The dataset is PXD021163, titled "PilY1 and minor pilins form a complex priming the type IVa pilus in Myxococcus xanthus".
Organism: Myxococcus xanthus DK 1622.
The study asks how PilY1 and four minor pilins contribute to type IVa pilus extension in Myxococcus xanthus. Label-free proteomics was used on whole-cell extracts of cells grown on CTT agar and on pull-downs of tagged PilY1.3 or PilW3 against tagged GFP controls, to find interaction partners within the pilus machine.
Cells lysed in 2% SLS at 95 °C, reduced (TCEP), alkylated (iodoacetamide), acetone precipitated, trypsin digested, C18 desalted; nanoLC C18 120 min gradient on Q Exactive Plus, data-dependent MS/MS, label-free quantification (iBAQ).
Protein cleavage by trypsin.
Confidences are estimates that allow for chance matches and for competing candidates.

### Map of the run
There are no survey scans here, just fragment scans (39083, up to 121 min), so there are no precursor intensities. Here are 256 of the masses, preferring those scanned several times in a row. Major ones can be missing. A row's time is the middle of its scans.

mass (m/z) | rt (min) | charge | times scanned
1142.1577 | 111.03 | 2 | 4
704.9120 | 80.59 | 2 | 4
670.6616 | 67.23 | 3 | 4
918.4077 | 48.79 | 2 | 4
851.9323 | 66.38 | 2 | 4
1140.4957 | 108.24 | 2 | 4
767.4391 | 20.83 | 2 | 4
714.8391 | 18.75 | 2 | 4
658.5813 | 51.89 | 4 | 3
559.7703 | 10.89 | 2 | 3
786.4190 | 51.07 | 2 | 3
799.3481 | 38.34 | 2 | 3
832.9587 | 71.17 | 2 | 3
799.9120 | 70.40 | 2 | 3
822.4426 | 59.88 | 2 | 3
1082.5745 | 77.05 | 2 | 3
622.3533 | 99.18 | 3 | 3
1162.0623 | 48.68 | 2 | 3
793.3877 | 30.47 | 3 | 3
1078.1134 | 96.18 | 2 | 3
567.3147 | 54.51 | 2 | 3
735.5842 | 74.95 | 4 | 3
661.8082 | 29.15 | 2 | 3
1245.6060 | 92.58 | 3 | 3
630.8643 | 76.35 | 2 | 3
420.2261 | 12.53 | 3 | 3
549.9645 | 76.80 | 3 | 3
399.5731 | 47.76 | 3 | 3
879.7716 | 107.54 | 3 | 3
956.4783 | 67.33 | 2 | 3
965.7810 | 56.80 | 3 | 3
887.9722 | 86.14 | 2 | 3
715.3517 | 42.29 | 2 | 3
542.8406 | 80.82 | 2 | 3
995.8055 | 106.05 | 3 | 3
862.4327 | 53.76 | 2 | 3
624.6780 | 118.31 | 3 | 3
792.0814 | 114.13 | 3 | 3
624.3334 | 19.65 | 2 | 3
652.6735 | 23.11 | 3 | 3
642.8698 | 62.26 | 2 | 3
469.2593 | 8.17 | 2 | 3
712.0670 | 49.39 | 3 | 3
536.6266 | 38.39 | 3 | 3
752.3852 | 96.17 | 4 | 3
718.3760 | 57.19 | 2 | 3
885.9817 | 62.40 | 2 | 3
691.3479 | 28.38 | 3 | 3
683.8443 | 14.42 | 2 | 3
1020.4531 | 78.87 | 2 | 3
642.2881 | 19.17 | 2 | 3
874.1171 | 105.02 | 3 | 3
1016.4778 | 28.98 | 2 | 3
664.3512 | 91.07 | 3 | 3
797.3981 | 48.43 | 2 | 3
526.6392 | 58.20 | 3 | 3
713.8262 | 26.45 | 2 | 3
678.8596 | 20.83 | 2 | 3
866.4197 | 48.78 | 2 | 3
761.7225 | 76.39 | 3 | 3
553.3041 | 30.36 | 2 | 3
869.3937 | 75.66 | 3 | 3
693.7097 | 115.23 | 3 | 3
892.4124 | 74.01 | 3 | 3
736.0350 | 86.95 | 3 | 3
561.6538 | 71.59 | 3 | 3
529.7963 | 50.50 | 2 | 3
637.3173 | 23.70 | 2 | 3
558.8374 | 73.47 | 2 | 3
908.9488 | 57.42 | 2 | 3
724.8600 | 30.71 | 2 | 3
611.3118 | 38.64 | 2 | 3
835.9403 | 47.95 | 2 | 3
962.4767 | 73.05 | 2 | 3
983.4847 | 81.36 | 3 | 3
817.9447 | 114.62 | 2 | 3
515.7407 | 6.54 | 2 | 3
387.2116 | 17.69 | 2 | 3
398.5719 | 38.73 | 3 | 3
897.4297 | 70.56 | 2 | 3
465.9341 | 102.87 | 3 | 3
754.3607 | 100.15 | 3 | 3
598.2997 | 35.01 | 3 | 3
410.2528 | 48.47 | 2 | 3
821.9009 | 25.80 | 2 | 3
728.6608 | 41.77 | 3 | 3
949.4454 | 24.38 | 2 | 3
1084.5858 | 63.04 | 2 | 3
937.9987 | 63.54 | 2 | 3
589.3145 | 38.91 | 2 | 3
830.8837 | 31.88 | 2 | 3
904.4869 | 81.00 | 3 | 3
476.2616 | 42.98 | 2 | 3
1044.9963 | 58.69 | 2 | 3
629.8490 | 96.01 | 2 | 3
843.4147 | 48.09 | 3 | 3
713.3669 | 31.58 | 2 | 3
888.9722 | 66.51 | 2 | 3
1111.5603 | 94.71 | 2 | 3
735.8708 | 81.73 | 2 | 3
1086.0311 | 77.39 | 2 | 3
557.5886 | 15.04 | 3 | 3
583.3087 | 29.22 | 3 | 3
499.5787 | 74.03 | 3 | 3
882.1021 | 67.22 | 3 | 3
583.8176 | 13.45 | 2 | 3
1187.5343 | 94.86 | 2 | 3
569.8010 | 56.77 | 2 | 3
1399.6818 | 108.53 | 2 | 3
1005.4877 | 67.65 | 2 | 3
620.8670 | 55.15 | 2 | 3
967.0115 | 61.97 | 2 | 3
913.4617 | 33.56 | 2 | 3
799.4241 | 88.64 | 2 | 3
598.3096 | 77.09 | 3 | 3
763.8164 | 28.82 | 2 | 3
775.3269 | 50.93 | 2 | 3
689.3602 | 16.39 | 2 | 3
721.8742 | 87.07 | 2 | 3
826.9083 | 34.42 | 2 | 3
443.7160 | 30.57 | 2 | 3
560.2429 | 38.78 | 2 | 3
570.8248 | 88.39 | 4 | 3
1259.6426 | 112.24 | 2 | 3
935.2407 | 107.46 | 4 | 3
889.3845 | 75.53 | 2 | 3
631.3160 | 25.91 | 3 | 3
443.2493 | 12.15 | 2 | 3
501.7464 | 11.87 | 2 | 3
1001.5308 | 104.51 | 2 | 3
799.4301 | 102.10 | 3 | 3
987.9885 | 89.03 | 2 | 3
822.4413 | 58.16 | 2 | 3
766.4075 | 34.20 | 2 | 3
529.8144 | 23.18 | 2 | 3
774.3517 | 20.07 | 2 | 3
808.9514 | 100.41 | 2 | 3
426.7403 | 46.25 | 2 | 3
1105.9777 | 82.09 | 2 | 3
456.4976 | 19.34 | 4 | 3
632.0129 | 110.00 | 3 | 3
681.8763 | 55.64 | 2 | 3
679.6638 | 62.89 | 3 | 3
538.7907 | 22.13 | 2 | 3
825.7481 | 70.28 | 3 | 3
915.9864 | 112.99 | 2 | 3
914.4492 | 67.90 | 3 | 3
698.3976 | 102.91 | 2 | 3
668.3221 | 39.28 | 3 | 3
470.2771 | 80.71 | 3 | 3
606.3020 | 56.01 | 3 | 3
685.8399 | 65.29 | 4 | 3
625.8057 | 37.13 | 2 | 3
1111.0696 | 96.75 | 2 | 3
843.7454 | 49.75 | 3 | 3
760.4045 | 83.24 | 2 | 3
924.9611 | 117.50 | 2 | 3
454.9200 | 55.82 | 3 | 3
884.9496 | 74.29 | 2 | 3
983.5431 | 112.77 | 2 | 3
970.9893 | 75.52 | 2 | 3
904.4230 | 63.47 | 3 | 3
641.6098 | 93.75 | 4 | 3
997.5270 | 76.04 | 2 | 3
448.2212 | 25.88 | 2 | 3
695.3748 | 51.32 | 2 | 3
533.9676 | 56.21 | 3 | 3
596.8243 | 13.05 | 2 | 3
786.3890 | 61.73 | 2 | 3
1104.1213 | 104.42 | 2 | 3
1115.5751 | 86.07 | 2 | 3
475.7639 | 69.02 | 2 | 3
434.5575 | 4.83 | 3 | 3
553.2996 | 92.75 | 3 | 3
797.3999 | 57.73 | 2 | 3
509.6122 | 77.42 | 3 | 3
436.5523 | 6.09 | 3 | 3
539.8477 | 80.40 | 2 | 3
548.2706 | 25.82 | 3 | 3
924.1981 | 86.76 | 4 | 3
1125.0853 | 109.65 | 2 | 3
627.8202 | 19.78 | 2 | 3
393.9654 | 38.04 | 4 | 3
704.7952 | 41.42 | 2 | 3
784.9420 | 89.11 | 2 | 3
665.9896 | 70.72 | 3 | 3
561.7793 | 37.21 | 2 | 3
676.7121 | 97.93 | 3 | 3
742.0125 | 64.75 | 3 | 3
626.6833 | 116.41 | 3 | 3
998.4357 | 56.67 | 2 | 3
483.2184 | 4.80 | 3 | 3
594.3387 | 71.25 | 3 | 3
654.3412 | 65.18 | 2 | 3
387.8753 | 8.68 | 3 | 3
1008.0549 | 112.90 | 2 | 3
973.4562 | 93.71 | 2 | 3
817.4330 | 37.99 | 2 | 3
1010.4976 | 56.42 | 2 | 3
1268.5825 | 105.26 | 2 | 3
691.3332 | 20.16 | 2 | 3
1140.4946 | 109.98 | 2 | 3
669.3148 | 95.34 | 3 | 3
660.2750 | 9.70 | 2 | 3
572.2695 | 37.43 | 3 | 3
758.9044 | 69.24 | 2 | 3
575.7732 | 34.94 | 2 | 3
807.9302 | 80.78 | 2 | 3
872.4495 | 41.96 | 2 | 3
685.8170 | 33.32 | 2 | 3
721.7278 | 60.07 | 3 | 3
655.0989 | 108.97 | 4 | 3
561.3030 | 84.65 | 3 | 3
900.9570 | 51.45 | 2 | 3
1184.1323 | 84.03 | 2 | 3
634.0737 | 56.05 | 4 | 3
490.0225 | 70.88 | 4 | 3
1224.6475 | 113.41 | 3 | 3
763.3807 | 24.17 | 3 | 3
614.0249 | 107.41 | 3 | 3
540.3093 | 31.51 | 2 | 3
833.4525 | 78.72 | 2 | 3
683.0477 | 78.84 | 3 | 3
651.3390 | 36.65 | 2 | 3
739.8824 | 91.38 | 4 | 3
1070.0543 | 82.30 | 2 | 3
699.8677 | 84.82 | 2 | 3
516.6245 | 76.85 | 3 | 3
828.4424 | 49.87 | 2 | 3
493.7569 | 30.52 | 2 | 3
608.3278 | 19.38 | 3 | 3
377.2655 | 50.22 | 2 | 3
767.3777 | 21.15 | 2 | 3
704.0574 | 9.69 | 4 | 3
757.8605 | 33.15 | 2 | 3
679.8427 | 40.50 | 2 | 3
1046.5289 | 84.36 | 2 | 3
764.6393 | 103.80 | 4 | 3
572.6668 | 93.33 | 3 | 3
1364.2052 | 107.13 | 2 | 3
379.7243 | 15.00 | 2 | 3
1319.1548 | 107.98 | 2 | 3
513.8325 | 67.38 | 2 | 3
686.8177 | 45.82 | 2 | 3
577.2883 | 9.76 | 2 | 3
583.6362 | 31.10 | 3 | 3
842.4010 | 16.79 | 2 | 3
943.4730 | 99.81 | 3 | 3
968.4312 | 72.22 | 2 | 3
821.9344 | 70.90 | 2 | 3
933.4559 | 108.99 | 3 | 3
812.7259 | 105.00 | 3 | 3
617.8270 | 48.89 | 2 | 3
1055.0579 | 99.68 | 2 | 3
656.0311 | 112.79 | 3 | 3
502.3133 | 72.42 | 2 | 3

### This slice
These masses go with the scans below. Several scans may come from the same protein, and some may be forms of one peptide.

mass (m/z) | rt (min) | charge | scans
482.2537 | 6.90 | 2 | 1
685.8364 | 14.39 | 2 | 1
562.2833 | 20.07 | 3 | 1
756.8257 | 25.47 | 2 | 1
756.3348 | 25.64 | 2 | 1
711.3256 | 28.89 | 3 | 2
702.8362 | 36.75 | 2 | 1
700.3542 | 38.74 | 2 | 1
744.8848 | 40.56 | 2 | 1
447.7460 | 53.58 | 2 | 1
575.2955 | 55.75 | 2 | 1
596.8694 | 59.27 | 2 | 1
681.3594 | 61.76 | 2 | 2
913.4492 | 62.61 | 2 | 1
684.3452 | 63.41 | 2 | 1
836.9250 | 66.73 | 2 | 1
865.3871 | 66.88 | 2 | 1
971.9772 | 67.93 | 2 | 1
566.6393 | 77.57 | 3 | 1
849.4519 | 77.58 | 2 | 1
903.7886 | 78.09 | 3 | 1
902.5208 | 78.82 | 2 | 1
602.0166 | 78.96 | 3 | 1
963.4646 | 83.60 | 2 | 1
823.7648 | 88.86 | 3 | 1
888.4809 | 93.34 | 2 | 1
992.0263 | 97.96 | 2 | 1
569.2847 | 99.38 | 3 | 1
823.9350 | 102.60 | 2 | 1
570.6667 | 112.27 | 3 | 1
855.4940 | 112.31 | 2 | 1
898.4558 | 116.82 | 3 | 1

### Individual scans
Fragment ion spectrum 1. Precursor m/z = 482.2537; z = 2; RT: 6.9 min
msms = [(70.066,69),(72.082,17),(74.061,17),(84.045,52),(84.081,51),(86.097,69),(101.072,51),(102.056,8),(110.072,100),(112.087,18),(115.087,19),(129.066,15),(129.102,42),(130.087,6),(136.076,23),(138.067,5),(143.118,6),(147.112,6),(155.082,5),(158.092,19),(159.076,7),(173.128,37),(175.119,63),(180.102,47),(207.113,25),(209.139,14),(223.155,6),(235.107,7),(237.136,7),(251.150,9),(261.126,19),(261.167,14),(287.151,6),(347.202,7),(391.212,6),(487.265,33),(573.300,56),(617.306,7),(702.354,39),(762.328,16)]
Peak identities: 70.066 = imm P, 74.061 = imm T, 84.045 = imm E-H2O, 102.056 = imm E, 112.087 = imm R-NH3, 136.076 = imm Y, 158.092 = y1-NH3, 175.119 = y1, 207.113 = a2, 235.107 = b2, 287.151 = y5++, 347.202 = y3, 391.212 = b3, 573.300 = y5, 617.306 = b5
Rank 1: AYRPEATR, 90%
Source protein: Conserved domain protein (MXAN_1193, Q1DD21)

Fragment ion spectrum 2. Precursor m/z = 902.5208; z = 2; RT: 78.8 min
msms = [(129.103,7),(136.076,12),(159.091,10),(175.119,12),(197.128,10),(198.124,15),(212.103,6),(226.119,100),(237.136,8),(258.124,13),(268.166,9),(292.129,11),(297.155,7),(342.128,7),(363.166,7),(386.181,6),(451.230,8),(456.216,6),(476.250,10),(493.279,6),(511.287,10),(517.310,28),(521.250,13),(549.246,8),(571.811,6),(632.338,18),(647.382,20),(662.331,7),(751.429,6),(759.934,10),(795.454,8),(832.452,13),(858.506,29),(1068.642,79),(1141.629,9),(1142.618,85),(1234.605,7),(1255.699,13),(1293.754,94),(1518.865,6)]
Peak identities: 175.119 = y1, 197.128 = b2-H2O, 198.124 = int(PQ-CO), 226.119 = int(PQ), 268.166 = b3-H2O, 297.155 = int(APQ), 451.230 = int(PQPQ), 493.279 = b5-H2O, 511.287 = b5, 647.382 = y12++, 751.429 = y14-NH3++, 759.934 = y14++, 795.454 = y15++, 858.506 = y8, 1068.642 = y10, 1293.754 = y12, 1518.865 = y14
Rank 1: LTAPQPQPLPTLTSALR, 90%
Source protein: Conserved domain protein (MXAN_1193, Q1DD21)

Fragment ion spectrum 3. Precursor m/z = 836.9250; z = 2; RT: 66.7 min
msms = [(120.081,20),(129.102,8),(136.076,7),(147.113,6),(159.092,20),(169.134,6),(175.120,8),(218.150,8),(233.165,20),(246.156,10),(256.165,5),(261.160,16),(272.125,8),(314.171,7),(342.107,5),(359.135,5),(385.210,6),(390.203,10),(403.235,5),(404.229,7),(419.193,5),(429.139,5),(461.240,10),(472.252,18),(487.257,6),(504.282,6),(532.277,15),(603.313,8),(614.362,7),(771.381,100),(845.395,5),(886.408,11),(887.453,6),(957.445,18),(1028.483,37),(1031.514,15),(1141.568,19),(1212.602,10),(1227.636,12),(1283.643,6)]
Peak identities: 120.081 = imm F, 175.120 = y1, 233.165 = a2, 246.156 = y2, 256.165 = int(AAI), 261.160 = b2, 272.125 = int(EAA), 314.171 = int(LEA), 385.210 = int(LEAA), 390.203 = b3, 461.240 = b4, 472.252 = y4, 504.282 = a5, 532.277 = b5, 771.381 = y7, 886.408 = y8, 957.445 = y9, 1028.483 = y10, 1141.568 = y11, 1212.602 = y12, 1283.643 = y13
Rank 1: FLEAAIAADPAMPEAR, 99%
Source protein: Conserved domain protein (MXAN_1193, Q1DD21)

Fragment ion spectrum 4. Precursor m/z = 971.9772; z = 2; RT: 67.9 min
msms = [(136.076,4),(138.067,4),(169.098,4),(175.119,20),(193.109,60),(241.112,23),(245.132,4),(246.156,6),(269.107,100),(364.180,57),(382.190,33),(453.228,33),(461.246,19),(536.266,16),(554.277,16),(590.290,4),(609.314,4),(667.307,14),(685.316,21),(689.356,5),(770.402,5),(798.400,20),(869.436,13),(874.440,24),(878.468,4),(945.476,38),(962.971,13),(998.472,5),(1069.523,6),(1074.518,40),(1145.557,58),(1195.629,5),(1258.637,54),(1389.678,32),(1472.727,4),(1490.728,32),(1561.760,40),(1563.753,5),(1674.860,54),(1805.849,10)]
Peak identities: 175.119 = y1, 241.112 = a2, 245.132 = int(ML), 269.107 = b2, 364.180 = b3-H2O, 382.190 = b3, 453.228 = b4, 461.246 = y4, 536.266 = b5-H2O, 554.277 = b5, 590.290 = y5, 667.307 = b6-H2O, 685.316 = b6, 689.356 = y6, 770.402 = a7, 798.400 = b7, 869.436 = b8, 874.440 = y8, 945.476 = y9, 962.971 = parent-H2O++, 998.472 = b9, 1069.523 = b10, 1074.518 = y10, 1145.557 = y11, 1258.637 = y12, 1389.678 = y13, 1472.727 = y14-H2O, 1490.728 = y14, 1561.760 = y15, 1674.860 = y16
Rank 1: HMLATMLAEAGQVESAQR, 99%
Source protein: Conserved domain protein (MXAN_1193, Q1DD21)

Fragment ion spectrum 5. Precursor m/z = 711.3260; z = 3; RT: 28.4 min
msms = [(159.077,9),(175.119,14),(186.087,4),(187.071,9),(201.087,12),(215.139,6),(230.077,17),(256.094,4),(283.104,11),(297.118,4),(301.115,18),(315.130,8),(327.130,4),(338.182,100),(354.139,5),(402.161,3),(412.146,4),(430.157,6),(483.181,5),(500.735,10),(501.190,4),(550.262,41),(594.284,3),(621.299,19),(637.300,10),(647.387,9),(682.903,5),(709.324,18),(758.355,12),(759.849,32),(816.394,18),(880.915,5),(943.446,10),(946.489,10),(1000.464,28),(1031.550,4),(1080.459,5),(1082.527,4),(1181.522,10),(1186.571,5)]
Peak identities: 159.077 = a2, 175.119 = y1, 186.087 = int(GQ), 187.071 = b2, 201.087 = int(AE), 215.139 = int(IT), 230.077 = int(DGG), 283.104 = b4-H2O, 301.115 = b4, 315.130 = int(GGAE), 338.182 = y2, 354.139 = b5-H2O, 483.181 = b6-H2O, 500.735 = y9++, 501.190 = b6, 550.262 = y4, 621.299 = y5, 637.300 = y12++, 709.324 = y14++, 758.355 = y6, 759.849 = y15++, 816.394 = y16++, 880.915 = y17++, 943.446 = y8, 1000.464 = y9, 1186.571 = y11
Rank 1: ADGGAEITGSSSVGGQHAPDYR, 99%
Source protein: Conserved domain protein (MXAN_1193, Q1DD21)

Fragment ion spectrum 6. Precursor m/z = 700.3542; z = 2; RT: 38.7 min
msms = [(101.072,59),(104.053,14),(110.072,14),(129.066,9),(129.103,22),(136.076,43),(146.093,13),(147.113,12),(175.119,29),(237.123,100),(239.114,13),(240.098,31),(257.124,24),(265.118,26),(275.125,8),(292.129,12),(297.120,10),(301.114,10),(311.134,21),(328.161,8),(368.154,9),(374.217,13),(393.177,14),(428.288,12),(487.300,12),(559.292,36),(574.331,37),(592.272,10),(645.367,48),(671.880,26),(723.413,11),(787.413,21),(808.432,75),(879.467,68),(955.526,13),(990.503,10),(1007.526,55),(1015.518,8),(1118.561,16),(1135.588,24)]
Peak identities: 101.072 = imm Q, 136.076 = imm Y, 175.119 = y1, 237.123 = a2, 257.124 = int(QQ), 265.118 = b2, 292.129 = int(YQ), 328.161 = int(QQA), 374.217 = y3, 393.177 = b3, 487.300 = y4, 559.292 = y10-H2O++, 574.331 = y5, 592.272 = b5, 645.367 = y6, 808.432 = y7, 879.467 = y8, 990.503 = y9-NH3, 1007.526 = y9, 1118.561 = y10-NH3, 1135.588 = y10
Rank 1: TYQQAYASLAQR, 99%
Source protein: Conserved domain protein (MXAN_1193, Q1DD21)

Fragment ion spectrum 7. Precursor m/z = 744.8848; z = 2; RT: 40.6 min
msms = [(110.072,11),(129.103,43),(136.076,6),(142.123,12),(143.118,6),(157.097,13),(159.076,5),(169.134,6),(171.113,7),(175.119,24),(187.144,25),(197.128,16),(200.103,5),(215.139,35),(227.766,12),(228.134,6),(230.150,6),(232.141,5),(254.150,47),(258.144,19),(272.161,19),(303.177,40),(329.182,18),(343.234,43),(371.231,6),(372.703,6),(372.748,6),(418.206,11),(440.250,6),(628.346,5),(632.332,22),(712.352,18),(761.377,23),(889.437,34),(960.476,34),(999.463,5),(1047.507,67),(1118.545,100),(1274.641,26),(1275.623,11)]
Peak identities: 129.103 = int(GV-CO), 143.118 = int(VA-CO), 157.097 = int(GV), 159.076 = int(TG), 171.113 = int(VA), 175.119 = y1, 187.144 = a2, 197.128 = b2-H2O, 200.103 = int(AQ), 215.139 = b2, 228.134 = int(GVA), 232.141 = y2, 254.150 = b3-H2O, 258.144 = int(TGV), 272.161 = b3, 303.177 = y3, 329.182 = int(TGVA), 343.234 = a4, 371.231 = b4, 418.206 = y4, 632.332 = y6, 761.377 = y7, 889.437 = y8, 960.476 = y9, 1047.507 = y10, 1118.545 = y11, 1274.641 = y13
Rank 1: LTGVASAQETLDAGR, 99%
Source protein: Conserved domain protein (MXAN_1193, Q1DD21)

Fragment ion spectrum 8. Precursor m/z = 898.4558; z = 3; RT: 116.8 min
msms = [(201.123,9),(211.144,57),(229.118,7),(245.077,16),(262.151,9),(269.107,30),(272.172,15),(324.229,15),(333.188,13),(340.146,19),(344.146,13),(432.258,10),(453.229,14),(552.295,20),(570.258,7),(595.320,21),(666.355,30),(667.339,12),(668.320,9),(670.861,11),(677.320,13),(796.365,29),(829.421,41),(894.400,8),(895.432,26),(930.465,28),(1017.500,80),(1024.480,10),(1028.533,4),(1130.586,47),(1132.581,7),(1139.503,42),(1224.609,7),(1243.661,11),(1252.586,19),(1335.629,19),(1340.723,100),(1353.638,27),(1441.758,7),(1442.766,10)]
Peak identities: 201.123 = int(LS), 211.144 = int(PL), 229.118 = int(EV), 245.077 = int(DE), 262.151 = y2, 269.107 = b2, 324.229 = int(PLL), 333.188 = y3, 340.146 = b3, 344.146 = int(VDE), 432.258 = y4, 453.229 = b4, 552.295 = b5, 570.258 = b10++, 595.320 = y5, 666.355 = y6, 668.320 = b12-H2O++, 670.861 = y12++, 677.320 = b12++, 796.365 = b7, 829.421 = y7, 895.432 = b8, 930.465 = y8, 1017.500 = y9, 1024.480 = b9, 1130.586 = y10, 1139.503 = b10, 1243.661 = y11, 1252.586 = b11, 1335.629 = b12-H2O, 1340.723 = y12, 1353.638 = b12, 1441.758 = y13, 1442.766 = y13 13C
Rank 1: MHALVDEVEDLTPLLSTYAYVASR, 99%
Source protein: Conserved domain protein (MXAN_1193, Q1DD21)

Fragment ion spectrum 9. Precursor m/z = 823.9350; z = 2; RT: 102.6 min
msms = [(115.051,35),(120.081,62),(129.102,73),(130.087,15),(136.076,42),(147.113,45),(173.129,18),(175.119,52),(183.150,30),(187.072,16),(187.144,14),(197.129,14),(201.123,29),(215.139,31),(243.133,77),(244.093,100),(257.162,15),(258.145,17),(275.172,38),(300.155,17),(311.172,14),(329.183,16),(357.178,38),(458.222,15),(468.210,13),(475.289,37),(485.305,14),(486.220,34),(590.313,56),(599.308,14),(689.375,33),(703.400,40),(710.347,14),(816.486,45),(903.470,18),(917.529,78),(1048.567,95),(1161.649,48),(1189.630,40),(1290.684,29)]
Peak identities: 115.051 = b2, 129.102 = y1-H2O, 130.087 = y1-NH3, 147.113 = y1, 173.129 = int(TV-CO), 187.072 = int(GE), 187.144 = int(TL-CO), 197.129 = int(TL-H2O), 201.123 = int(TV), 215.139 = int(TL), 243.133 = int(EL), 244.093 = b3, 257.162 = y2-H2O, 258.145 = y2-NH3, 275.172 = y2, 300.155 = int(GEL), 329.183 = a4, 357.178 = b4, 458.222 = a5, 468.210 = b5-H2O, 475.289 = y4, 486.220 = b5, 590.313 = y5, 599.308 = b6, 703.400 = y6, 816.486 = y7, 917.529 = y8, 1048.567 = y9, 1161.649 = y10, 1290.684 = y11
Rank 1: GGELELMTLIDTVQK, 99%
Source protein: Type IV / VI secretion system DotU domain-containing protein (MXAN_4803, Q1D309)

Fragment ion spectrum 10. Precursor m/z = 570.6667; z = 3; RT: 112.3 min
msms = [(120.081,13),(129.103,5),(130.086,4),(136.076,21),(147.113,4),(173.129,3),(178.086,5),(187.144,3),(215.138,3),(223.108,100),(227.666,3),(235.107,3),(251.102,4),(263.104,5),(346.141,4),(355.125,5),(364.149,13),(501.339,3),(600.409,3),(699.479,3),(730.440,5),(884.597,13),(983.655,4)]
Peak identities: 120.081 = imm F, 129.103 = y1-H2O, 130.086 = y1-NH3, 136.076 = imm Y, 147.113 = y1, 187.144 = int(TL-CO), 215.138 = int(TL), 223.108 = a2, 235.107 = int(FD-CO), 251.102 = b2, 263.104 = int(FD), 346.141 = int(FDT-H2O), 364.149 = int(FDT), 501.339 = y5, 600.409 = y6, 699.479 = y7, 730.440 = y14++, 884.597 = y9, 983.655 = y10
Rank 1: SYFDTLVGKVVGIALK, 90%
Source protein: DUF2378 family protein (MXAN_4076, Q1D519)

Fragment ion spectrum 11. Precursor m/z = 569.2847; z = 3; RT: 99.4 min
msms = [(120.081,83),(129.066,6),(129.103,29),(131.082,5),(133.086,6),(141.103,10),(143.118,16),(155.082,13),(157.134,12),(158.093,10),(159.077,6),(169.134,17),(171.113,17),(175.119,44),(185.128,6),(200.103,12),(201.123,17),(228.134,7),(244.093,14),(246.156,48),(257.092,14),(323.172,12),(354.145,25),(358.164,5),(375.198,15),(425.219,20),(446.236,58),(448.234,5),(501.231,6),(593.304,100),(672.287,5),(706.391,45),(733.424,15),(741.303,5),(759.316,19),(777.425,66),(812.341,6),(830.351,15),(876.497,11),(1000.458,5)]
Peak identities: 120.081 = imm F, 129.066 = int(GA), 131.082 = a2, 143.118 = int(AV-CO), 157.134 = int(AL-CO), 158.093 = y1-NH3, 159.077 = b2, 171.113 = int(AV), 175.119 = y1, 185.128 = int(AL), 228.134 = int(GAV), 244.093 = int(N(deam)GA), 246.156 = y2, 358.164 = int(VEE), 375.198 = y3, 446.236 = y4, 501.231 = b6, 593.304 = y5, 706.391 = y6, 741.303 = b8-H2O, 759.316 = b8, 777.425 = y7, 812.341 = b9-H2O, 830.351 = b9, 876.497 = y8, 1000.458 = b11
Rank 1: ASN(deam)GAVEEAVALFAEAR, 95%
Source protein: Conserved domain protein (MXAN_1193, Q1DD21)

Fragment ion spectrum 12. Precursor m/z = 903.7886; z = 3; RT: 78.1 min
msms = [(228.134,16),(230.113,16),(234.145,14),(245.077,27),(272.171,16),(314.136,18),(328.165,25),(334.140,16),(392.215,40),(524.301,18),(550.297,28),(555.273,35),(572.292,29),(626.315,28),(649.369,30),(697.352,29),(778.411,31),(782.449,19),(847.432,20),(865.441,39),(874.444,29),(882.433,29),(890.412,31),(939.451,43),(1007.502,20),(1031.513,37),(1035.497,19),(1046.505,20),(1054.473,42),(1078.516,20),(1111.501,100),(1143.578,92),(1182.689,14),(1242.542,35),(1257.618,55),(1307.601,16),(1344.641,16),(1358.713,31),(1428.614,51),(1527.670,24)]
Peak identities: none made
Rank 1: unidentified

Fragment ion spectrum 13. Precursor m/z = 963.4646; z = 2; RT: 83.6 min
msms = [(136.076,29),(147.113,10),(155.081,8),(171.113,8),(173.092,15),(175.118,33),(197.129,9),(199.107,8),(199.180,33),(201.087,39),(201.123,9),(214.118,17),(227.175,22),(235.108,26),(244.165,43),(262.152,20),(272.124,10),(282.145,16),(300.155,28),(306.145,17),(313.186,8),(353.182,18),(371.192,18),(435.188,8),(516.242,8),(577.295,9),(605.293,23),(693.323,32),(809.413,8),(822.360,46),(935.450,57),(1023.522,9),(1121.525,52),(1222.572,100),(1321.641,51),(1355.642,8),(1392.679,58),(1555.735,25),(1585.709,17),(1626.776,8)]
Peak identities: 136.076 = imm Y, 171.113 = int(AV), 173.092 = a2, 175.118 = y1, 201.087 = b2, 201.123 = int(VT), 235.108 = int(AY), 262.152 = y2, 282.145 = b3-H2O, 300.155 = b3, 306.145 = int(AYA), 353.182 = b4-H2O, 371.192 = b4, 516.242 = b5-H2O, 577.295 = a6, 605.293 = b6, 693.323 = y6, 822.360 = y7, 935.450 = y8, 1121.525 = y9, 1222.572 = y10, 1321.641 = y11, 1392.679 = y12, 1555.735 = y13, 1626.776 = y14
Rank 1: EAVAYAVTWLESSQESR, 99%
Source protein: Conserved domain protein (MXAN_1193, Q1DD21)

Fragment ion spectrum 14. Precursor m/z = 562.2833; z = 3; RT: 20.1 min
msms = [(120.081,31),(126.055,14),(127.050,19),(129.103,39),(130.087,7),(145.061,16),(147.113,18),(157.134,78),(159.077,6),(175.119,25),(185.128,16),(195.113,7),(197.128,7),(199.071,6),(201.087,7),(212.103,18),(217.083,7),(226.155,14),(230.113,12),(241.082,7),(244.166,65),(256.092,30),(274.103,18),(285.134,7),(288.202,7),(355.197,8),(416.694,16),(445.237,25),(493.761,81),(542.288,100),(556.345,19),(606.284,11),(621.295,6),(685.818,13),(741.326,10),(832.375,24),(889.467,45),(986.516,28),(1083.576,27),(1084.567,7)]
Peak identities: 127.050 = b2-H2O, 145.061 = b2, 159.077 = int(AS), 175.119 = y1, 195.113 = int(PP), 197.128 = int(VP), 199.071 = int(SE-H2O), 201.087 = int(EA), 212.103 = int(ASA-H2O), 217.083 = int(SE), 230.113 = int(ASA), 256.092 = b3-H2O, 274.103 = b3, 355.197 = int(SAVP), 445.237 = y7++, 493.761 = y8++, 542.288 = y9++, 889.467 = y7, 986.516 = y8, 1083.576 = y9
Rank 1: GSEASAVPPPETLHHR, 90%
Source protein: Type IV / VI secretion system DotU domain-containing protein (MXAN_4803, Q1D309)

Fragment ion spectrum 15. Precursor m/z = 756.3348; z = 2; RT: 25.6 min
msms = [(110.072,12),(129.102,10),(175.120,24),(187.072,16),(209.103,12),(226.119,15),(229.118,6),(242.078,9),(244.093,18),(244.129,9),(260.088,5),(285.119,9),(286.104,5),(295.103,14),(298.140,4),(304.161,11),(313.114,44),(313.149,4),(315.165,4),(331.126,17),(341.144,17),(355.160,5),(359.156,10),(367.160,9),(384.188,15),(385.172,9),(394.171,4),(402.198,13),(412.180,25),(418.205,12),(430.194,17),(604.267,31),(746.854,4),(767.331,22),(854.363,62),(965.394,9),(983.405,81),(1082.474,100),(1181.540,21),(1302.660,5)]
Peak identities: 175.120 = y1, 187.072 = b2, 226.119 = int(GSV-H2O), 229.118 = int(VE), 242.078 = int(DGS-H2O), 244.093 = b3, 244.129 = int(GSV), 260.088 = int(DGS), 304.161 = y2, 313.114 = b4-H2O, 331.126 = b4, 359.156 = int(DGSV), 402.198 = a5, 412.180 = b5-H2O, 418.205 = y3, 430.194 = b5, 604.267 = y5, 767.331 = y6, 854.363 = y7, 965.394 = y8-H2O, 983.405 = y8, 1082.474 = y9, 1181.540 = y10
Rank 1: ADGSVVESYGENER, 99%
Source protein: Conserved domain protein (MXAN_1193, Q1DD21)

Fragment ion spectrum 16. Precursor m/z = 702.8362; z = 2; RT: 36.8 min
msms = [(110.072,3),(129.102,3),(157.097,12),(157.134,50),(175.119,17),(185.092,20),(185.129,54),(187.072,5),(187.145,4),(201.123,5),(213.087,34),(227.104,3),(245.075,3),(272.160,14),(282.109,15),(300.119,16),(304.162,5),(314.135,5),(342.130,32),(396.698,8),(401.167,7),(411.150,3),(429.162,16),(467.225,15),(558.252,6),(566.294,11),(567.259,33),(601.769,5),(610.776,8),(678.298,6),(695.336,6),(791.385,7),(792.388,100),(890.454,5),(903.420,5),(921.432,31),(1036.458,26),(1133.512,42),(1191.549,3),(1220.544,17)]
Peak identities: 157.097 = int(SP-CO), 157.134 = a2, 175.119 = y1, 185.092 = int(SP), 185.129 = b2, 201.123 = int(LS), 213.087 = int(PD), 227.104 = int(EP), 245.075 = int(DE), 272.160 = b3, 282.109 = int(SPD-H2O), 300.119 = int(SPD), 304.162 = y2, 342.130 = int(PDE), 396.698 = y6++, 429.162 = int(SPDE), 467.225 = y3, 558.252 = y9-H2O++, 566.294 = y4, 567.259 = y9++, 601.769 = y10-H2O++, 610.776 = y10++, 695.336 = y5, 792.388 = y6, 903.420 = y7-H2O, 921.432 = y7, 1036.458 = y8, 1133.512 = y9, 1220.544 = y10
Rank 1: ALSPDEPEVYER, 99%
Source protein: Conserved domain protein (MXAN_1193, Q1DD21)
Probably mixed in: ITDGEVLSC(cam)AANR [z=2] - 678.298 = y6, 791.385 = y7, 890.454 = y8, 1191.549 = y11

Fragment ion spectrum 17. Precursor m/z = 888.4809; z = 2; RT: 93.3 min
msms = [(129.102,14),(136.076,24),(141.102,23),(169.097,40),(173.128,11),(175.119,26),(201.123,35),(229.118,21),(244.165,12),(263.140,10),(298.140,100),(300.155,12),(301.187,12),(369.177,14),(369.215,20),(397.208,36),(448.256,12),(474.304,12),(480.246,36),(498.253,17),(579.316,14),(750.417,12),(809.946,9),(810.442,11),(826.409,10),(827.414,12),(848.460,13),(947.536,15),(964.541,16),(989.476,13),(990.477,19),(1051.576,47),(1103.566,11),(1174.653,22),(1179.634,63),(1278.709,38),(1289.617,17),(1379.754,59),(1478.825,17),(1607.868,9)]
Peak identities: 141.102 = a2, 169.097 = b2, 173.128 = int(VT-CO), 175.119 = y1, 201.123 = int(VT), 298.140 = b3, 300.155 = int(AEV), 369.215 = a4, 397.208 = b4, 474.304 = y4, 480.246 = b5-H2O, 498.253 = b5, 579.316 = b6-H2O, 750.417 = y6, 964.541 = y8, 1051.576 = y9, 1179.634 = y10, 1278.709 = y11, 1379.754 = y12, 1478.825 = y13, 1607.868 = y14
Rank 1: PAEVTVQSTLFESLVR, 99%
Source protein: DUF2378 family protein (MXAN_4076, Q1D519)
Probably mixed in: DLSAVDALYASGYFGPK [z=2] - 229.118 = b2, 244.165 = y2, 301.187 = y3, 448.256 = y4, 826.409 = y8, 989.476 = y9

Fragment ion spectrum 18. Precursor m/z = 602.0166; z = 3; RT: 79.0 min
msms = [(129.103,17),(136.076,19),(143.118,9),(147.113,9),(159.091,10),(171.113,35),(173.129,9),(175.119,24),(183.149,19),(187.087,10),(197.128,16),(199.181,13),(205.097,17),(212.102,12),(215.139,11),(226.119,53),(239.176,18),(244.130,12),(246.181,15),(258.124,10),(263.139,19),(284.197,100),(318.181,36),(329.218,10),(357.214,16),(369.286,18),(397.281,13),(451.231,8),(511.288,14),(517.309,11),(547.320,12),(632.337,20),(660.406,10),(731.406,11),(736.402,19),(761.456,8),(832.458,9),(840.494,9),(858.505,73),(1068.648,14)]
The same neutral mass as scan 2, at another charge and at about the same time. Recurring here: scan 2's b5, y1, y8 and y10.
Peak identities: 175.119 = y1, 197.128 = b2-H2O, 215.139 = b2, 451.231 = int(PQPQ), 511.288 = b5, 547.320 = y5, 660.406 = y6, 736.402 = b7, 761.456 = y7, 840.494 = y8-H2O, 858.505 = y8, 1068.648 = y10
Rank 1: LTAPQPQPLPTLTSALR, 99%
Source protein: Conserved domain protein (MXAN_1193, Q1DD21)

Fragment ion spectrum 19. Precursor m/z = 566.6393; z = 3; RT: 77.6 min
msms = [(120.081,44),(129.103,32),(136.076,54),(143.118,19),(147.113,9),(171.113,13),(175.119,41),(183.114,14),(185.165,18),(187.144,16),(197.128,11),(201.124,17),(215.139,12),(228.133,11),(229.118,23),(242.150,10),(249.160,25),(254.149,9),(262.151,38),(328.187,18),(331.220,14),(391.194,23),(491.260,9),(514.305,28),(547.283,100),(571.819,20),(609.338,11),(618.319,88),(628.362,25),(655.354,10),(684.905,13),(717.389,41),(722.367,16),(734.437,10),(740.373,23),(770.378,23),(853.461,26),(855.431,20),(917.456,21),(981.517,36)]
Peak identities: 143.118 = int(VA-CO), 171.113 = int(VA), 175.119 = y1, 183.114 = int(SL-H2O), 201.124 = int(SL), 228.133 = int(QV), 229.118 = int(VE), 242.150 = int(LQ), 254.149 = b3-H2O, 262.151 = y2, 391.194 = y3, 491.260 = b9++, 547.283 = y5, 609.338 = b6, 618.319 = y6, 717.389 = y7, 722.367 = b7-H2O, 740.373 = b7, 853.461 = b8, 981.517 = b9
Rank 1: ASLIHSMLQVAGVESR, 99%
Source protein: Conserved domain protein (MXAN_1193, Q1DD21)

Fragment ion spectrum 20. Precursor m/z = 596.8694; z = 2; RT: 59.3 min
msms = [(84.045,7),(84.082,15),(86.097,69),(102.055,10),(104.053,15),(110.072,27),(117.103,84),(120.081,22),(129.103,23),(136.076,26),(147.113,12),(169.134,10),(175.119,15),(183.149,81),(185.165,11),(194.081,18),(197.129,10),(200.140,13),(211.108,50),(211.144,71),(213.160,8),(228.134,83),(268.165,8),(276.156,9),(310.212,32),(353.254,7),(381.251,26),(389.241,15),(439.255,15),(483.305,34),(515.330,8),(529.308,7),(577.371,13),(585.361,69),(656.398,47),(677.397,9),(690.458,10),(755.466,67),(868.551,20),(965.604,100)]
Peak identities: 84.045 = imm E-H2O, 84.082 = imm K-NH3, 86.097 = imm L/I, 102.055 = imm E, 129.103 = y1-H2O, 147.113 = y1, 169.134 = int(PV-CO), 183.149 = int(PL-CO), 185.165 = int(LV-CO), 197.129 = int(PV), 200.140 = a2, 211.108 = b2-NH3, 211.144 = int(PL), 213.160 = int(LV), 228.134 = b2, 268.165 = int(VAP), 276.156 = y2, 310.212 = int(PLV), 381.251 = int(PLVA), 389.241 = y3, 439.255 = int(PVLE), 483.305 = y9++, 577.371 = int(PLVAPV), 585.361 = y5, 656.398 = y6, 755.466 = y7, 868.551 = y8, 965.604 = y9
Rank 1: VQPLVAPVLEK, 99%
Source protein: Conserved domain protein (MXAN_1193, Q1DD21)

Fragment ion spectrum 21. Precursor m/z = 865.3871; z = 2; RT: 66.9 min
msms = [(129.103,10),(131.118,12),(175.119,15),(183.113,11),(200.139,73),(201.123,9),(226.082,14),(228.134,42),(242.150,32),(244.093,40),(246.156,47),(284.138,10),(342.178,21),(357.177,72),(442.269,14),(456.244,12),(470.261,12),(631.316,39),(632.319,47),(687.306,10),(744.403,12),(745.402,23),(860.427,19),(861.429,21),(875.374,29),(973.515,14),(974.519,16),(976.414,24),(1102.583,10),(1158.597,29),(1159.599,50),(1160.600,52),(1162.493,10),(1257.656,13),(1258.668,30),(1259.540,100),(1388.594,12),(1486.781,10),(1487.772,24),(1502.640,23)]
Peak identities: 175.119 = y1, 200.139 = a2, 228.134 = b2, 246.156 = y2, 342.178 = b3, 357.177 = int(INE), 687.306 = y5, 875.374 = y7, 976.414 = y8, 1162.493 = y9, 1259.540 = y10, 1388.594 = y11, 1502.640 = y12
Rank 1: NINEPWTGMYYDAR, 99%
Source protein: Conserved domain protein (MXAN_1193, Q1DD21)

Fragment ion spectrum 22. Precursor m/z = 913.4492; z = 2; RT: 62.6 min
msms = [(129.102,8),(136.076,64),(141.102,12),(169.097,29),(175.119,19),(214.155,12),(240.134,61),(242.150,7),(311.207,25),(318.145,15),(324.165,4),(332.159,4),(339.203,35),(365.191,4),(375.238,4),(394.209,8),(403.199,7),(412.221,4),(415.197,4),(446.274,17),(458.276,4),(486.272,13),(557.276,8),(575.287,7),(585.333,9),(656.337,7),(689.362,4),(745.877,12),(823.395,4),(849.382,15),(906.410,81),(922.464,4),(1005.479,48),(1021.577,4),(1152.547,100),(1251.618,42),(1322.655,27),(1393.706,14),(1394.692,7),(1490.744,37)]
Peak identities: 136.076 = imm Y, 141.102 = int(PA-CO), 169.097 = int(PA), 175.119 = y1, 240.134 = int(PAA), 242.150 = int(AAV), 318.145 = b3-H2O, 332.159 = int(YPA), 339.203 = int(PAAV), 375.238 = y3, 403.199 = int(YPAA), 415.197 = b4-H2O, 446.274 = y4, 486.272 = int(PAAVF), 557.276 = b6-H2O, 575.287 = b6, 656.337 = b7-H2O, 689.362 = y6, 745.877 = y14++, 849.382 = y7, 906.410 = y8, 1005.479 = y9, 1152.547 = y10, 1251.618 = y11, 1322.655 = y12, 1393.706 = y13, 1490.744 = y14
Rank 1: ATYPAAVFVGC(cam)QDATVR, 99%
Source protein: DUF2378 family protein (MXAN_4076, Q1D519)

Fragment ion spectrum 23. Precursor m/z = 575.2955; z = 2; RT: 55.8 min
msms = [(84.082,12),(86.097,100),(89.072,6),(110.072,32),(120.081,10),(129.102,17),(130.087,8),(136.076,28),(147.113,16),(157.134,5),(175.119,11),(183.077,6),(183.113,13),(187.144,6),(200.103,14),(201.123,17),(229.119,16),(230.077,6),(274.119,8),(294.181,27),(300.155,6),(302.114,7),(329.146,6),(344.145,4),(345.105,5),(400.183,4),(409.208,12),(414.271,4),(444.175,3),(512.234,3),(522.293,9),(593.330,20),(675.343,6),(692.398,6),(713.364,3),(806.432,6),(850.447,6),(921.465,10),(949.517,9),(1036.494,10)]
Peak identities: 84.082 = imm K-NH3, 86.097 = imm L/I, 120.081 = imm F, 129.102 = y1-H2O, 130.087 = y1-NH3, 147.113 = y1, 201.123 = a2, 229.119 = b2, 230.077 = int(DN), 294.181 = y2, 300.155 = int(ALD), 329.146 = int(DNV), 344.145 = b3, 345.105 = int(DDN), 400.183 = int(DNVA), 409.208 = y3, 444.175 = int(DDNV), 522.293 = y4, 593.330 = y5, 692.398 = y6, 921.465 = y8, 1036.494 = y9
Rank 1: LDDNVALDFK, 99%
Source protein: Conserved domain protein (MXAN_1193, Q1DD21)

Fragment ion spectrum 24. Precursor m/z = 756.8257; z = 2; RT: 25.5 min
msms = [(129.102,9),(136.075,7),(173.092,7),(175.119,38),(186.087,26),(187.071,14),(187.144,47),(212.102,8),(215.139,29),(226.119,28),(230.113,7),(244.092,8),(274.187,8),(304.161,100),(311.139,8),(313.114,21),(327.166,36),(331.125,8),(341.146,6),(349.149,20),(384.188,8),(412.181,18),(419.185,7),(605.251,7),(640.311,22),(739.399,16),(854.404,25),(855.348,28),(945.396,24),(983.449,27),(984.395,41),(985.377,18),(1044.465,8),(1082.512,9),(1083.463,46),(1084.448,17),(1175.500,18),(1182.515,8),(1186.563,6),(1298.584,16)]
Against scan 15, the neutral mass is about 0.98 Da heavier. Recurring here: scan 15's b2, b3, b4, y1 and y2. Shifted by that mass: that scan's y3 to 419.185, y5 to 605.251, y7 to 855.348, y8 to 984.395, y9 to 1083.463.
Peak identities: 136.075 = imm Y, 175.119 = y1, 187.071 = b2, 244.092 = b3, 304.161 = y2, 313.114 = b4-H2O, 331.125 = b4, 412.181 = b5-H2O, 419.185 = y3, 605.251 = y5, 855.348 = y7, 984.395 = y8, 1083.463 = y9, 1182.515 = y10
Rank 1: ADGSVVESYGEN(deam)ER, 99%
Source protein: Conserved domain protein (MXAN_1193, Q1DD21)

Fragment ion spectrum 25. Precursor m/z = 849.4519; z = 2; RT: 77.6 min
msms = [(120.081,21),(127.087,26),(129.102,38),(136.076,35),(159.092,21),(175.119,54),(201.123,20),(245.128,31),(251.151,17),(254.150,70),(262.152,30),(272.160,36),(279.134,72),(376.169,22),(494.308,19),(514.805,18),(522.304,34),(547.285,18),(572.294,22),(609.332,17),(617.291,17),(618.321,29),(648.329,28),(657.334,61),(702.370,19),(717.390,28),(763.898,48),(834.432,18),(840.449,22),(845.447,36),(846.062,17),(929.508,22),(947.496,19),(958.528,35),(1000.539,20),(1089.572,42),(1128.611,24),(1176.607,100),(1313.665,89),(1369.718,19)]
The same neutral mass as scan 19, in a different charge state and at about the same time. Shared peaks include scan 19's b6, y1, y2, y5, y6 and y7.
Peak identities: 175.119 = y1, 201.123 = int(SL), 245.128 = y2-NH3, 251.151 = int(IH), 254.150 = b3-H2O, 262.152 = y2, 272.160 = b3, 494.308 = a5, 522.304 = b5, 547.285 = y5, 609.332 = b6, 618.321 = y6, 648.329 = y12-H2O++, 657.334 = y12++, 717.390 = y7, 840.449 = parent-H2O++, 845.447 = y8, 958.528 = y9, 1089.572 = y10, 1176.607 = y11, 1313.665 = y12
Rank 1: ASLIHSMLQVAGVESR, 99%
Source protein: Conserved domain protein (MXAN_1193, Q1DD21)

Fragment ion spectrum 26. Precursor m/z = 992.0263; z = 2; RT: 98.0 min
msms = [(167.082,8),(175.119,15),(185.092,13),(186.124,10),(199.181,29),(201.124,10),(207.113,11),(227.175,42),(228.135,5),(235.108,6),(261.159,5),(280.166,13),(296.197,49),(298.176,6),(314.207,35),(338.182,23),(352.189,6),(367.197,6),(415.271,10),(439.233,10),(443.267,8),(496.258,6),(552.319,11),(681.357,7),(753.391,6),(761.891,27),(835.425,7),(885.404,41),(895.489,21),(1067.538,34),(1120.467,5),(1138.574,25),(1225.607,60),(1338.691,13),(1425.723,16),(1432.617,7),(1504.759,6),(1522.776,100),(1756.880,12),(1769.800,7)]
Peak identities: 167.082 = int(PS-H2O), 175.119 = y1, 185.092 = int(PS), 199.181 = a2, 201.124 = int(LS), 207.113 = int(SF-CO), 227.175 = b2, 235.108 = int(SF), 280.166 = int(PSL-H2O), 296.197 = b3-H2O, 298.176 = int(PSL), 314.207 = b3, 338.182 = y2, 439.233 = y3, 443.267 = b4-H2O, 552.319 = y4, 681.357 = y5, 761.891 = y14++, 835.425 = y15++, 895.489 = y7, 1067.538 = y9, 1138.574 = y10, 1225.607 = y11, 1338.691 = y12, 1425.723 = y13, 1504.759 = y14-H2O, 1522.776 = y14, 1756.880 = y16
Rank 1: ILSFPSLSAGDTLELTYR, 99%
Source protein: Conserved domain protein (MXAN_1193, Q1DD21)

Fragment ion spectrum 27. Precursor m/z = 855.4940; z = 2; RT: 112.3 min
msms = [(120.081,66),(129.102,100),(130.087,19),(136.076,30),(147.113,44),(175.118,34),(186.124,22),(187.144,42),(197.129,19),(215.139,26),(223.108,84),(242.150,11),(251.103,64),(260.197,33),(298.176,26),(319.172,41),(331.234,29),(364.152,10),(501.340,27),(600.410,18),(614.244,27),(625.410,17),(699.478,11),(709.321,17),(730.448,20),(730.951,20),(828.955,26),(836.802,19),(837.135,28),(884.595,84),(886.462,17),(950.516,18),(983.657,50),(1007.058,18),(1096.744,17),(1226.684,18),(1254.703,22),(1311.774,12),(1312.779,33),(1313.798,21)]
The same neutral mass as scan 10, at another charge and at about the same time. Shared peaks include scan 10's b2, y1, y5, y6, y7, y9, y10 and y14++.
Peak identities: 120.081 = imm F, 129.102 = y1-H2O, 130.087 = y1-NH3, 136.076 = imm Y, 147.113 = y1, 186.124 = int(GK), 187.144 = int(TL-CO), 197.129 = int(TL-H2O), 215.139 = int(TL), 223.108 = a2, 242.150 = int(GIA), 251.103 = b2, 260.197 = y2, 331.234 = y3, 364.152 = int(FDT), 501.340 = y5, 600.410 = y6, 614.244 = b5, 699.478 = y7, 709.321 = b6-H2O, 730.448 = y14++, 730.951 = y14++ 13C, 884.595 = y9, 983.657 = y10, 1096.744 = y11
Rank 1: SYFDTLVGKVVGIALK, 99%
Source protein: DUF2378 family protein (MXAN_4076, Q1D519)

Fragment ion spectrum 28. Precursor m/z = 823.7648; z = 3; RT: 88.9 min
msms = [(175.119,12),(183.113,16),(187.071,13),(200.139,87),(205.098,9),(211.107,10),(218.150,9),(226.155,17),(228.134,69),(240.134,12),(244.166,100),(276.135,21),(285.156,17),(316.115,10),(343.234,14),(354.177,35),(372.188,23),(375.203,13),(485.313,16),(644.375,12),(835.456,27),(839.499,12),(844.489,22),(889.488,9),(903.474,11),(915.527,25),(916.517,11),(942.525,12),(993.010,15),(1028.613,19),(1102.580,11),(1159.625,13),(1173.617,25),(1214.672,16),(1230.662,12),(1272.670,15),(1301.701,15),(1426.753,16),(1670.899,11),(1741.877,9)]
Peak identities: 187.071 = int(GE), 200.139 = a2, 211.107 = b2-NH3, 226.155 = y2-H2O, 228.134 = b2, 244.166 = y2, 285.156 = b3, 316.115 = int(GEE), 343.234 = y3, 354.177 = b4-H2O, 372.188 = b4, 835.456 = y16++, 993.010 = y19++, 1159.625 = y10, 1230.662 = y11, 1301.701 = y12
Rank 1: NLGSIGEEPASLAAFNHAIAYVPK, 90%
Source protein: Conserved domain protein (MXAN_1193, Q1DD21)

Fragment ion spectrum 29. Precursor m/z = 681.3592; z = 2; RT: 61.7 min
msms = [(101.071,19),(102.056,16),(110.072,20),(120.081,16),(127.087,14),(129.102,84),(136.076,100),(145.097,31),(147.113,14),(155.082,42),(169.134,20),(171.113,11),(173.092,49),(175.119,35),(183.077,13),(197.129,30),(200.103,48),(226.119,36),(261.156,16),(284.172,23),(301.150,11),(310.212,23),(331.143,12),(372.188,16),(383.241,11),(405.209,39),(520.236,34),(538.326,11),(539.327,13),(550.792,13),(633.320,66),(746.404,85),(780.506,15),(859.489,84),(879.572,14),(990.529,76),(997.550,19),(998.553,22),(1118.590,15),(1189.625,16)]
Peak identities: 101.071 = imm Q, 102.056 = imm E, 145.097 = a2, 155.082 = b2-H2O, 173.092 = b2, 175.119 = y1, 200.103 = int(AQ), 226.119 = b3-H2O, 301.150 = int(TAQ), 331.143 = int(AQM), 372.188 = b4, 405.209 = y3, 520.236 = y4, 550.792 = y9-H2O++, 633.320 = y5, 746.404 = y6, 859.489 = y7, 990.529 = y8, 1118.590 = y9, 1189.625 = y10
Rank 1: ATAQMLLLDTER, 99%
Source protein: Conserved domain protein (MXAN_1193, Q1DD21)

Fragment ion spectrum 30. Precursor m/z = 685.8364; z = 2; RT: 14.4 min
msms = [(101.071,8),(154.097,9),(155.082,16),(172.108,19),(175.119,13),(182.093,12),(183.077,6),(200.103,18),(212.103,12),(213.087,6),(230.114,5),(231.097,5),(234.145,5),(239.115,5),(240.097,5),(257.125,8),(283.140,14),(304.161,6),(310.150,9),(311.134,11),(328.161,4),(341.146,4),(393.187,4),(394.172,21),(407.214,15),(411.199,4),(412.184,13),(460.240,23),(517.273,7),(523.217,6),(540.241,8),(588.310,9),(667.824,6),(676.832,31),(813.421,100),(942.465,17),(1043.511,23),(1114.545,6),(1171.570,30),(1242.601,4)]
Peak identities: 101.071 = a1, 172.108 = a2, 175.119 = y1, 182.093 = b2-H2O, 183.077 = b2-NH3, 200.103 = b2, 212.103 = int(GAT-H2O), 213.087 = int(TE-H2O), 230.114 = int(GAT), 231.097 = int(TE), 239.115 = b3-H2O, 240.097 = b3-NH3, 257.125 = b3, 304.161 = y2, 310.150 = b4-H2O, 311.134 = b4-NH3, 328.161 = b4, 407.214 = y7++, 411.199 = b5-H2O, 412.184 = b5-NH3, 517.273 = y4, 540.241 = b6-H2O, 588.310 = y5, 676.832 = parent-H2O++, 813.421 = y7, 942.465 = y8, 1043.511 = y9, 1114.545 = y10, 1171.570 = y11, 1242.601 = y12
Rank 1: QAGATEPQANVER, 99%
Source protein: DUF2378 family protein (MXAN_4076, Q1D519)

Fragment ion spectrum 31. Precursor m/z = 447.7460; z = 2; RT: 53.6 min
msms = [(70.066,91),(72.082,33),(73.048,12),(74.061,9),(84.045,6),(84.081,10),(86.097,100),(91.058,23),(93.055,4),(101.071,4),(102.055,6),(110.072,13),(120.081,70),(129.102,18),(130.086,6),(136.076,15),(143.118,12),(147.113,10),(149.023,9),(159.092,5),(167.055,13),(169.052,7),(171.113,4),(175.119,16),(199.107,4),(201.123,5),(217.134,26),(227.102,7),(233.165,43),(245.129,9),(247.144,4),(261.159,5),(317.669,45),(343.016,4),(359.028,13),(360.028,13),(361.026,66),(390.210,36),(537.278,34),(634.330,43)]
Peak identities: 70.066 = imm P, 74.061 = imm T, 86.097 = imm L/I, 120.081 = imm F, 175.119 = y1, 217.134 = int(PF-CO), 233.165 = a2, 245.129 = int(PF), 261.159 = b2, 317.669 = y6++, 390.210 = y4, 537.278 = y5, 634.330 = y6
Rank 1: FLPFGTGR, 98%
Source protein: Conserved domain protein (MXAN_1193, Q1DD21)

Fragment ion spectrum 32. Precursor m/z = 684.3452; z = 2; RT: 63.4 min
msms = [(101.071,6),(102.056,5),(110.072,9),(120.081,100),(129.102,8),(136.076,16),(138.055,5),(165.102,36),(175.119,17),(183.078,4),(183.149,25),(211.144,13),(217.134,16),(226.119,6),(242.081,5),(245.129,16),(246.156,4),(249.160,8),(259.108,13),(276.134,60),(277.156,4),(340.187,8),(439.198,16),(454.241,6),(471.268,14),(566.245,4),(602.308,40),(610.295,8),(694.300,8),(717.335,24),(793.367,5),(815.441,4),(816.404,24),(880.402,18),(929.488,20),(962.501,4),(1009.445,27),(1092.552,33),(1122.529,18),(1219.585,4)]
Peak identities: 101.071 = imm Q, 120.081 = imm F, 136.076 = imm Y, 175.119 = y1, 226.119 = int(PQ), 246.156 = y2, 249.160 = int(YL-CO), 259.108 = b2-NH3, 276.134 = b2, 277.156 = int(YL), 439.198 = b3, 454.241 = y4-NH3, 471.268 = y4, 602.308 = y5, 717.335 = y6, 816.404 = y7, 929.488 = y8, 1092.552 = y9, 1122.529 = b9
Rank 1: FQYLVDMPQAR, 99%
Source protein: Conserved domain protein (MXAN_1193, Q1DD21)

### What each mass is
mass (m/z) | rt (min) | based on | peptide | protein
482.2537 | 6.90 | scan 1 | AYRPEATR | Conserved domain protein (Q1DD21)
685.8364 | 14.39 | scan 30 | QAGATEPQANVER | DUF2378 family protein (Q1D519)
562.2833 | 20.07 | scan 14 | GSEASAVPPPETLHHR | Type IV / VI secretion system DotU domain-containing protein (Q1D309)
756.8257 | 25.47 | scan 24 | ADGSVVESYGEN(deam)ER | Conserved domain protein (Q1DD21)
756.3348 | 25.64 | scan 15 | ADGSVVESYGENER | Conserved domain protein (Q1DD21)
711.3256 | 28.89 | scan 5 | ADGGAEITGSSSVGGQHAPDYR | Conserved domain protein (Q1DD21)
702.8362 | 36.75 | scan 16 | ALSPDEPEVYER | Conserved domain protein (Q1DD21)
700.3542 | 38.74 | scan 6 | TYQQAYASLAQR | Conserved domain protein (Q1DD21)
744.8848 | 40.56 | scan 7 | LTGVASAQETLDAGR | Conserved domain protein (Q1DD21)
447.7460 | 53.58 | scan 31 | FLPFGTGR | Conserved domain protein (Q1DD21)
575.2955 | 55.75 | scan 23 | LDDNVALDFK | Conserved domain protein (Q1DD21)
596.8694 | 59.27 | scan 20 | VQPLVAPVLEK | Conserved domain protein (Q1DD21)
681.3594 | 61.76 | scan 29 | ATAQMLLLDTER | Conserved domain protein (Q1DD21)
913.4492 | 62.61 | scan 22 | ATYPAAVFVGC(cam)QDATVR | DUF2378 family protein (Q1D519)
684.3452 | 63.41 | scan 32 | FQYLVDMPQAR | Conserved domain protein (Q1DD21)
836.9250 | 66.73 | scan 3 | FLEAAIAADPAMPEAR | Conserved domain protein (Q1DD21)
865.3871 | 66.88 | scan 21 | NINEPWTGMYYDAR | Conserved domain protein (Q1DD21)
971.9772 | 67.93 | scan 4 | HMLATMLAEAGQVESAQR | Conserved domain protein (Q1DD21)
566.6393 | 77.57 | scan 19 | ASLIHSMLQVAGVESR | Conserved domain protein (Q1DD21)
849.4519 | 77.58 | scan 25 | ASLIHSMLQVAGVESR | Conserved domain protein (Q1DD21)
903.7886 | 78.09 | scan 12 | unlabelled | -
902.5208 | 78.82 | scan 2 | LTAPQPQPLPTLTSALR | Conserved domain protein (Q1DD21)
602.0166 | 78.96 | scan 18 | LTAPQPQPLPTLTSALR | Conserved domain protein (Q1DD21)
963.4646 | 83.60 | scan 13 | EAVAYAVTWLESSQESR | Conserved domain protein (Q1DD21)
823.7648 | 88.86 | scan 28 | NLGSIGEEPASLAAFNHAIAYVPK | Conserved domain protein (Q1DD21)
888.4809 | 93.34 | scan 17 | PAEVTVQSTLFESLVR | DUF2378 family protein (Q1D519)
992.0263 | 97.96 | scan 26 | ILSFPSLSAGDTLELTYR | Conserved domain protein (Q1DD21)
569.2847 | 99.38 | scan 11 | ASN(deam)GAVEEAVALFAEAR | Conserved domain protein (Q1DD21)
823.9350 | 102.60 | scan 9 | GGELELMTLIDTVQK | Type IV / VI secretion system DotU domain-containing protein (Q1D309)
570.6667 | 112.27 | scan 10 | SYFDTLVGKVVGIALK | DUF2378 family protein (Q1D519)
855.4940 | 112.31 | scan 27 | SYFDTLVGKVVGIALK | DUF2378 family protein (Q1D519)
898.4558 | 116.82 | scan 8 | MHALVDEVEDLTPLLSTYAYVASR | Conserved domain protein (Q1DD21)

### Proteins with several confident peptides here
- Scans 1, 2, 3, 4, 5, 6, 7, 8, 11, 13, 15, 16, 18, 19, 20, 21, 23, 24, 25, 26, 28, 29, 31 and 32: 21 peptides of Conserved domain protein (MXAN_1193, Q1DD21). These scans cover residues 52-75, 84-95, 180-196, 279-295, 363-378, 394-404, 481-498, 522-550, 678-705, 708-725, 754-764, 773-787, 908-923, 931-954, 1014-1035, 1037-1044, 1072-1081 and 1097-1116 of its 1219 residues.
- Scans 9 and 14: 2 peptides of Type IV / VI secretion system DotU domain-containing protein (MXAN_4803, Q1D309). These scans cover residues 20-35 and 136-150 of its 238 residues.
- Scans 10, 17, 22, 27 and 30: 4 peptides of DUF2378 family protein (MXAN_4076, Q1D519). These scans cover residues 2-17, 41-57, 79-94 and 152-164 of its 178 residues.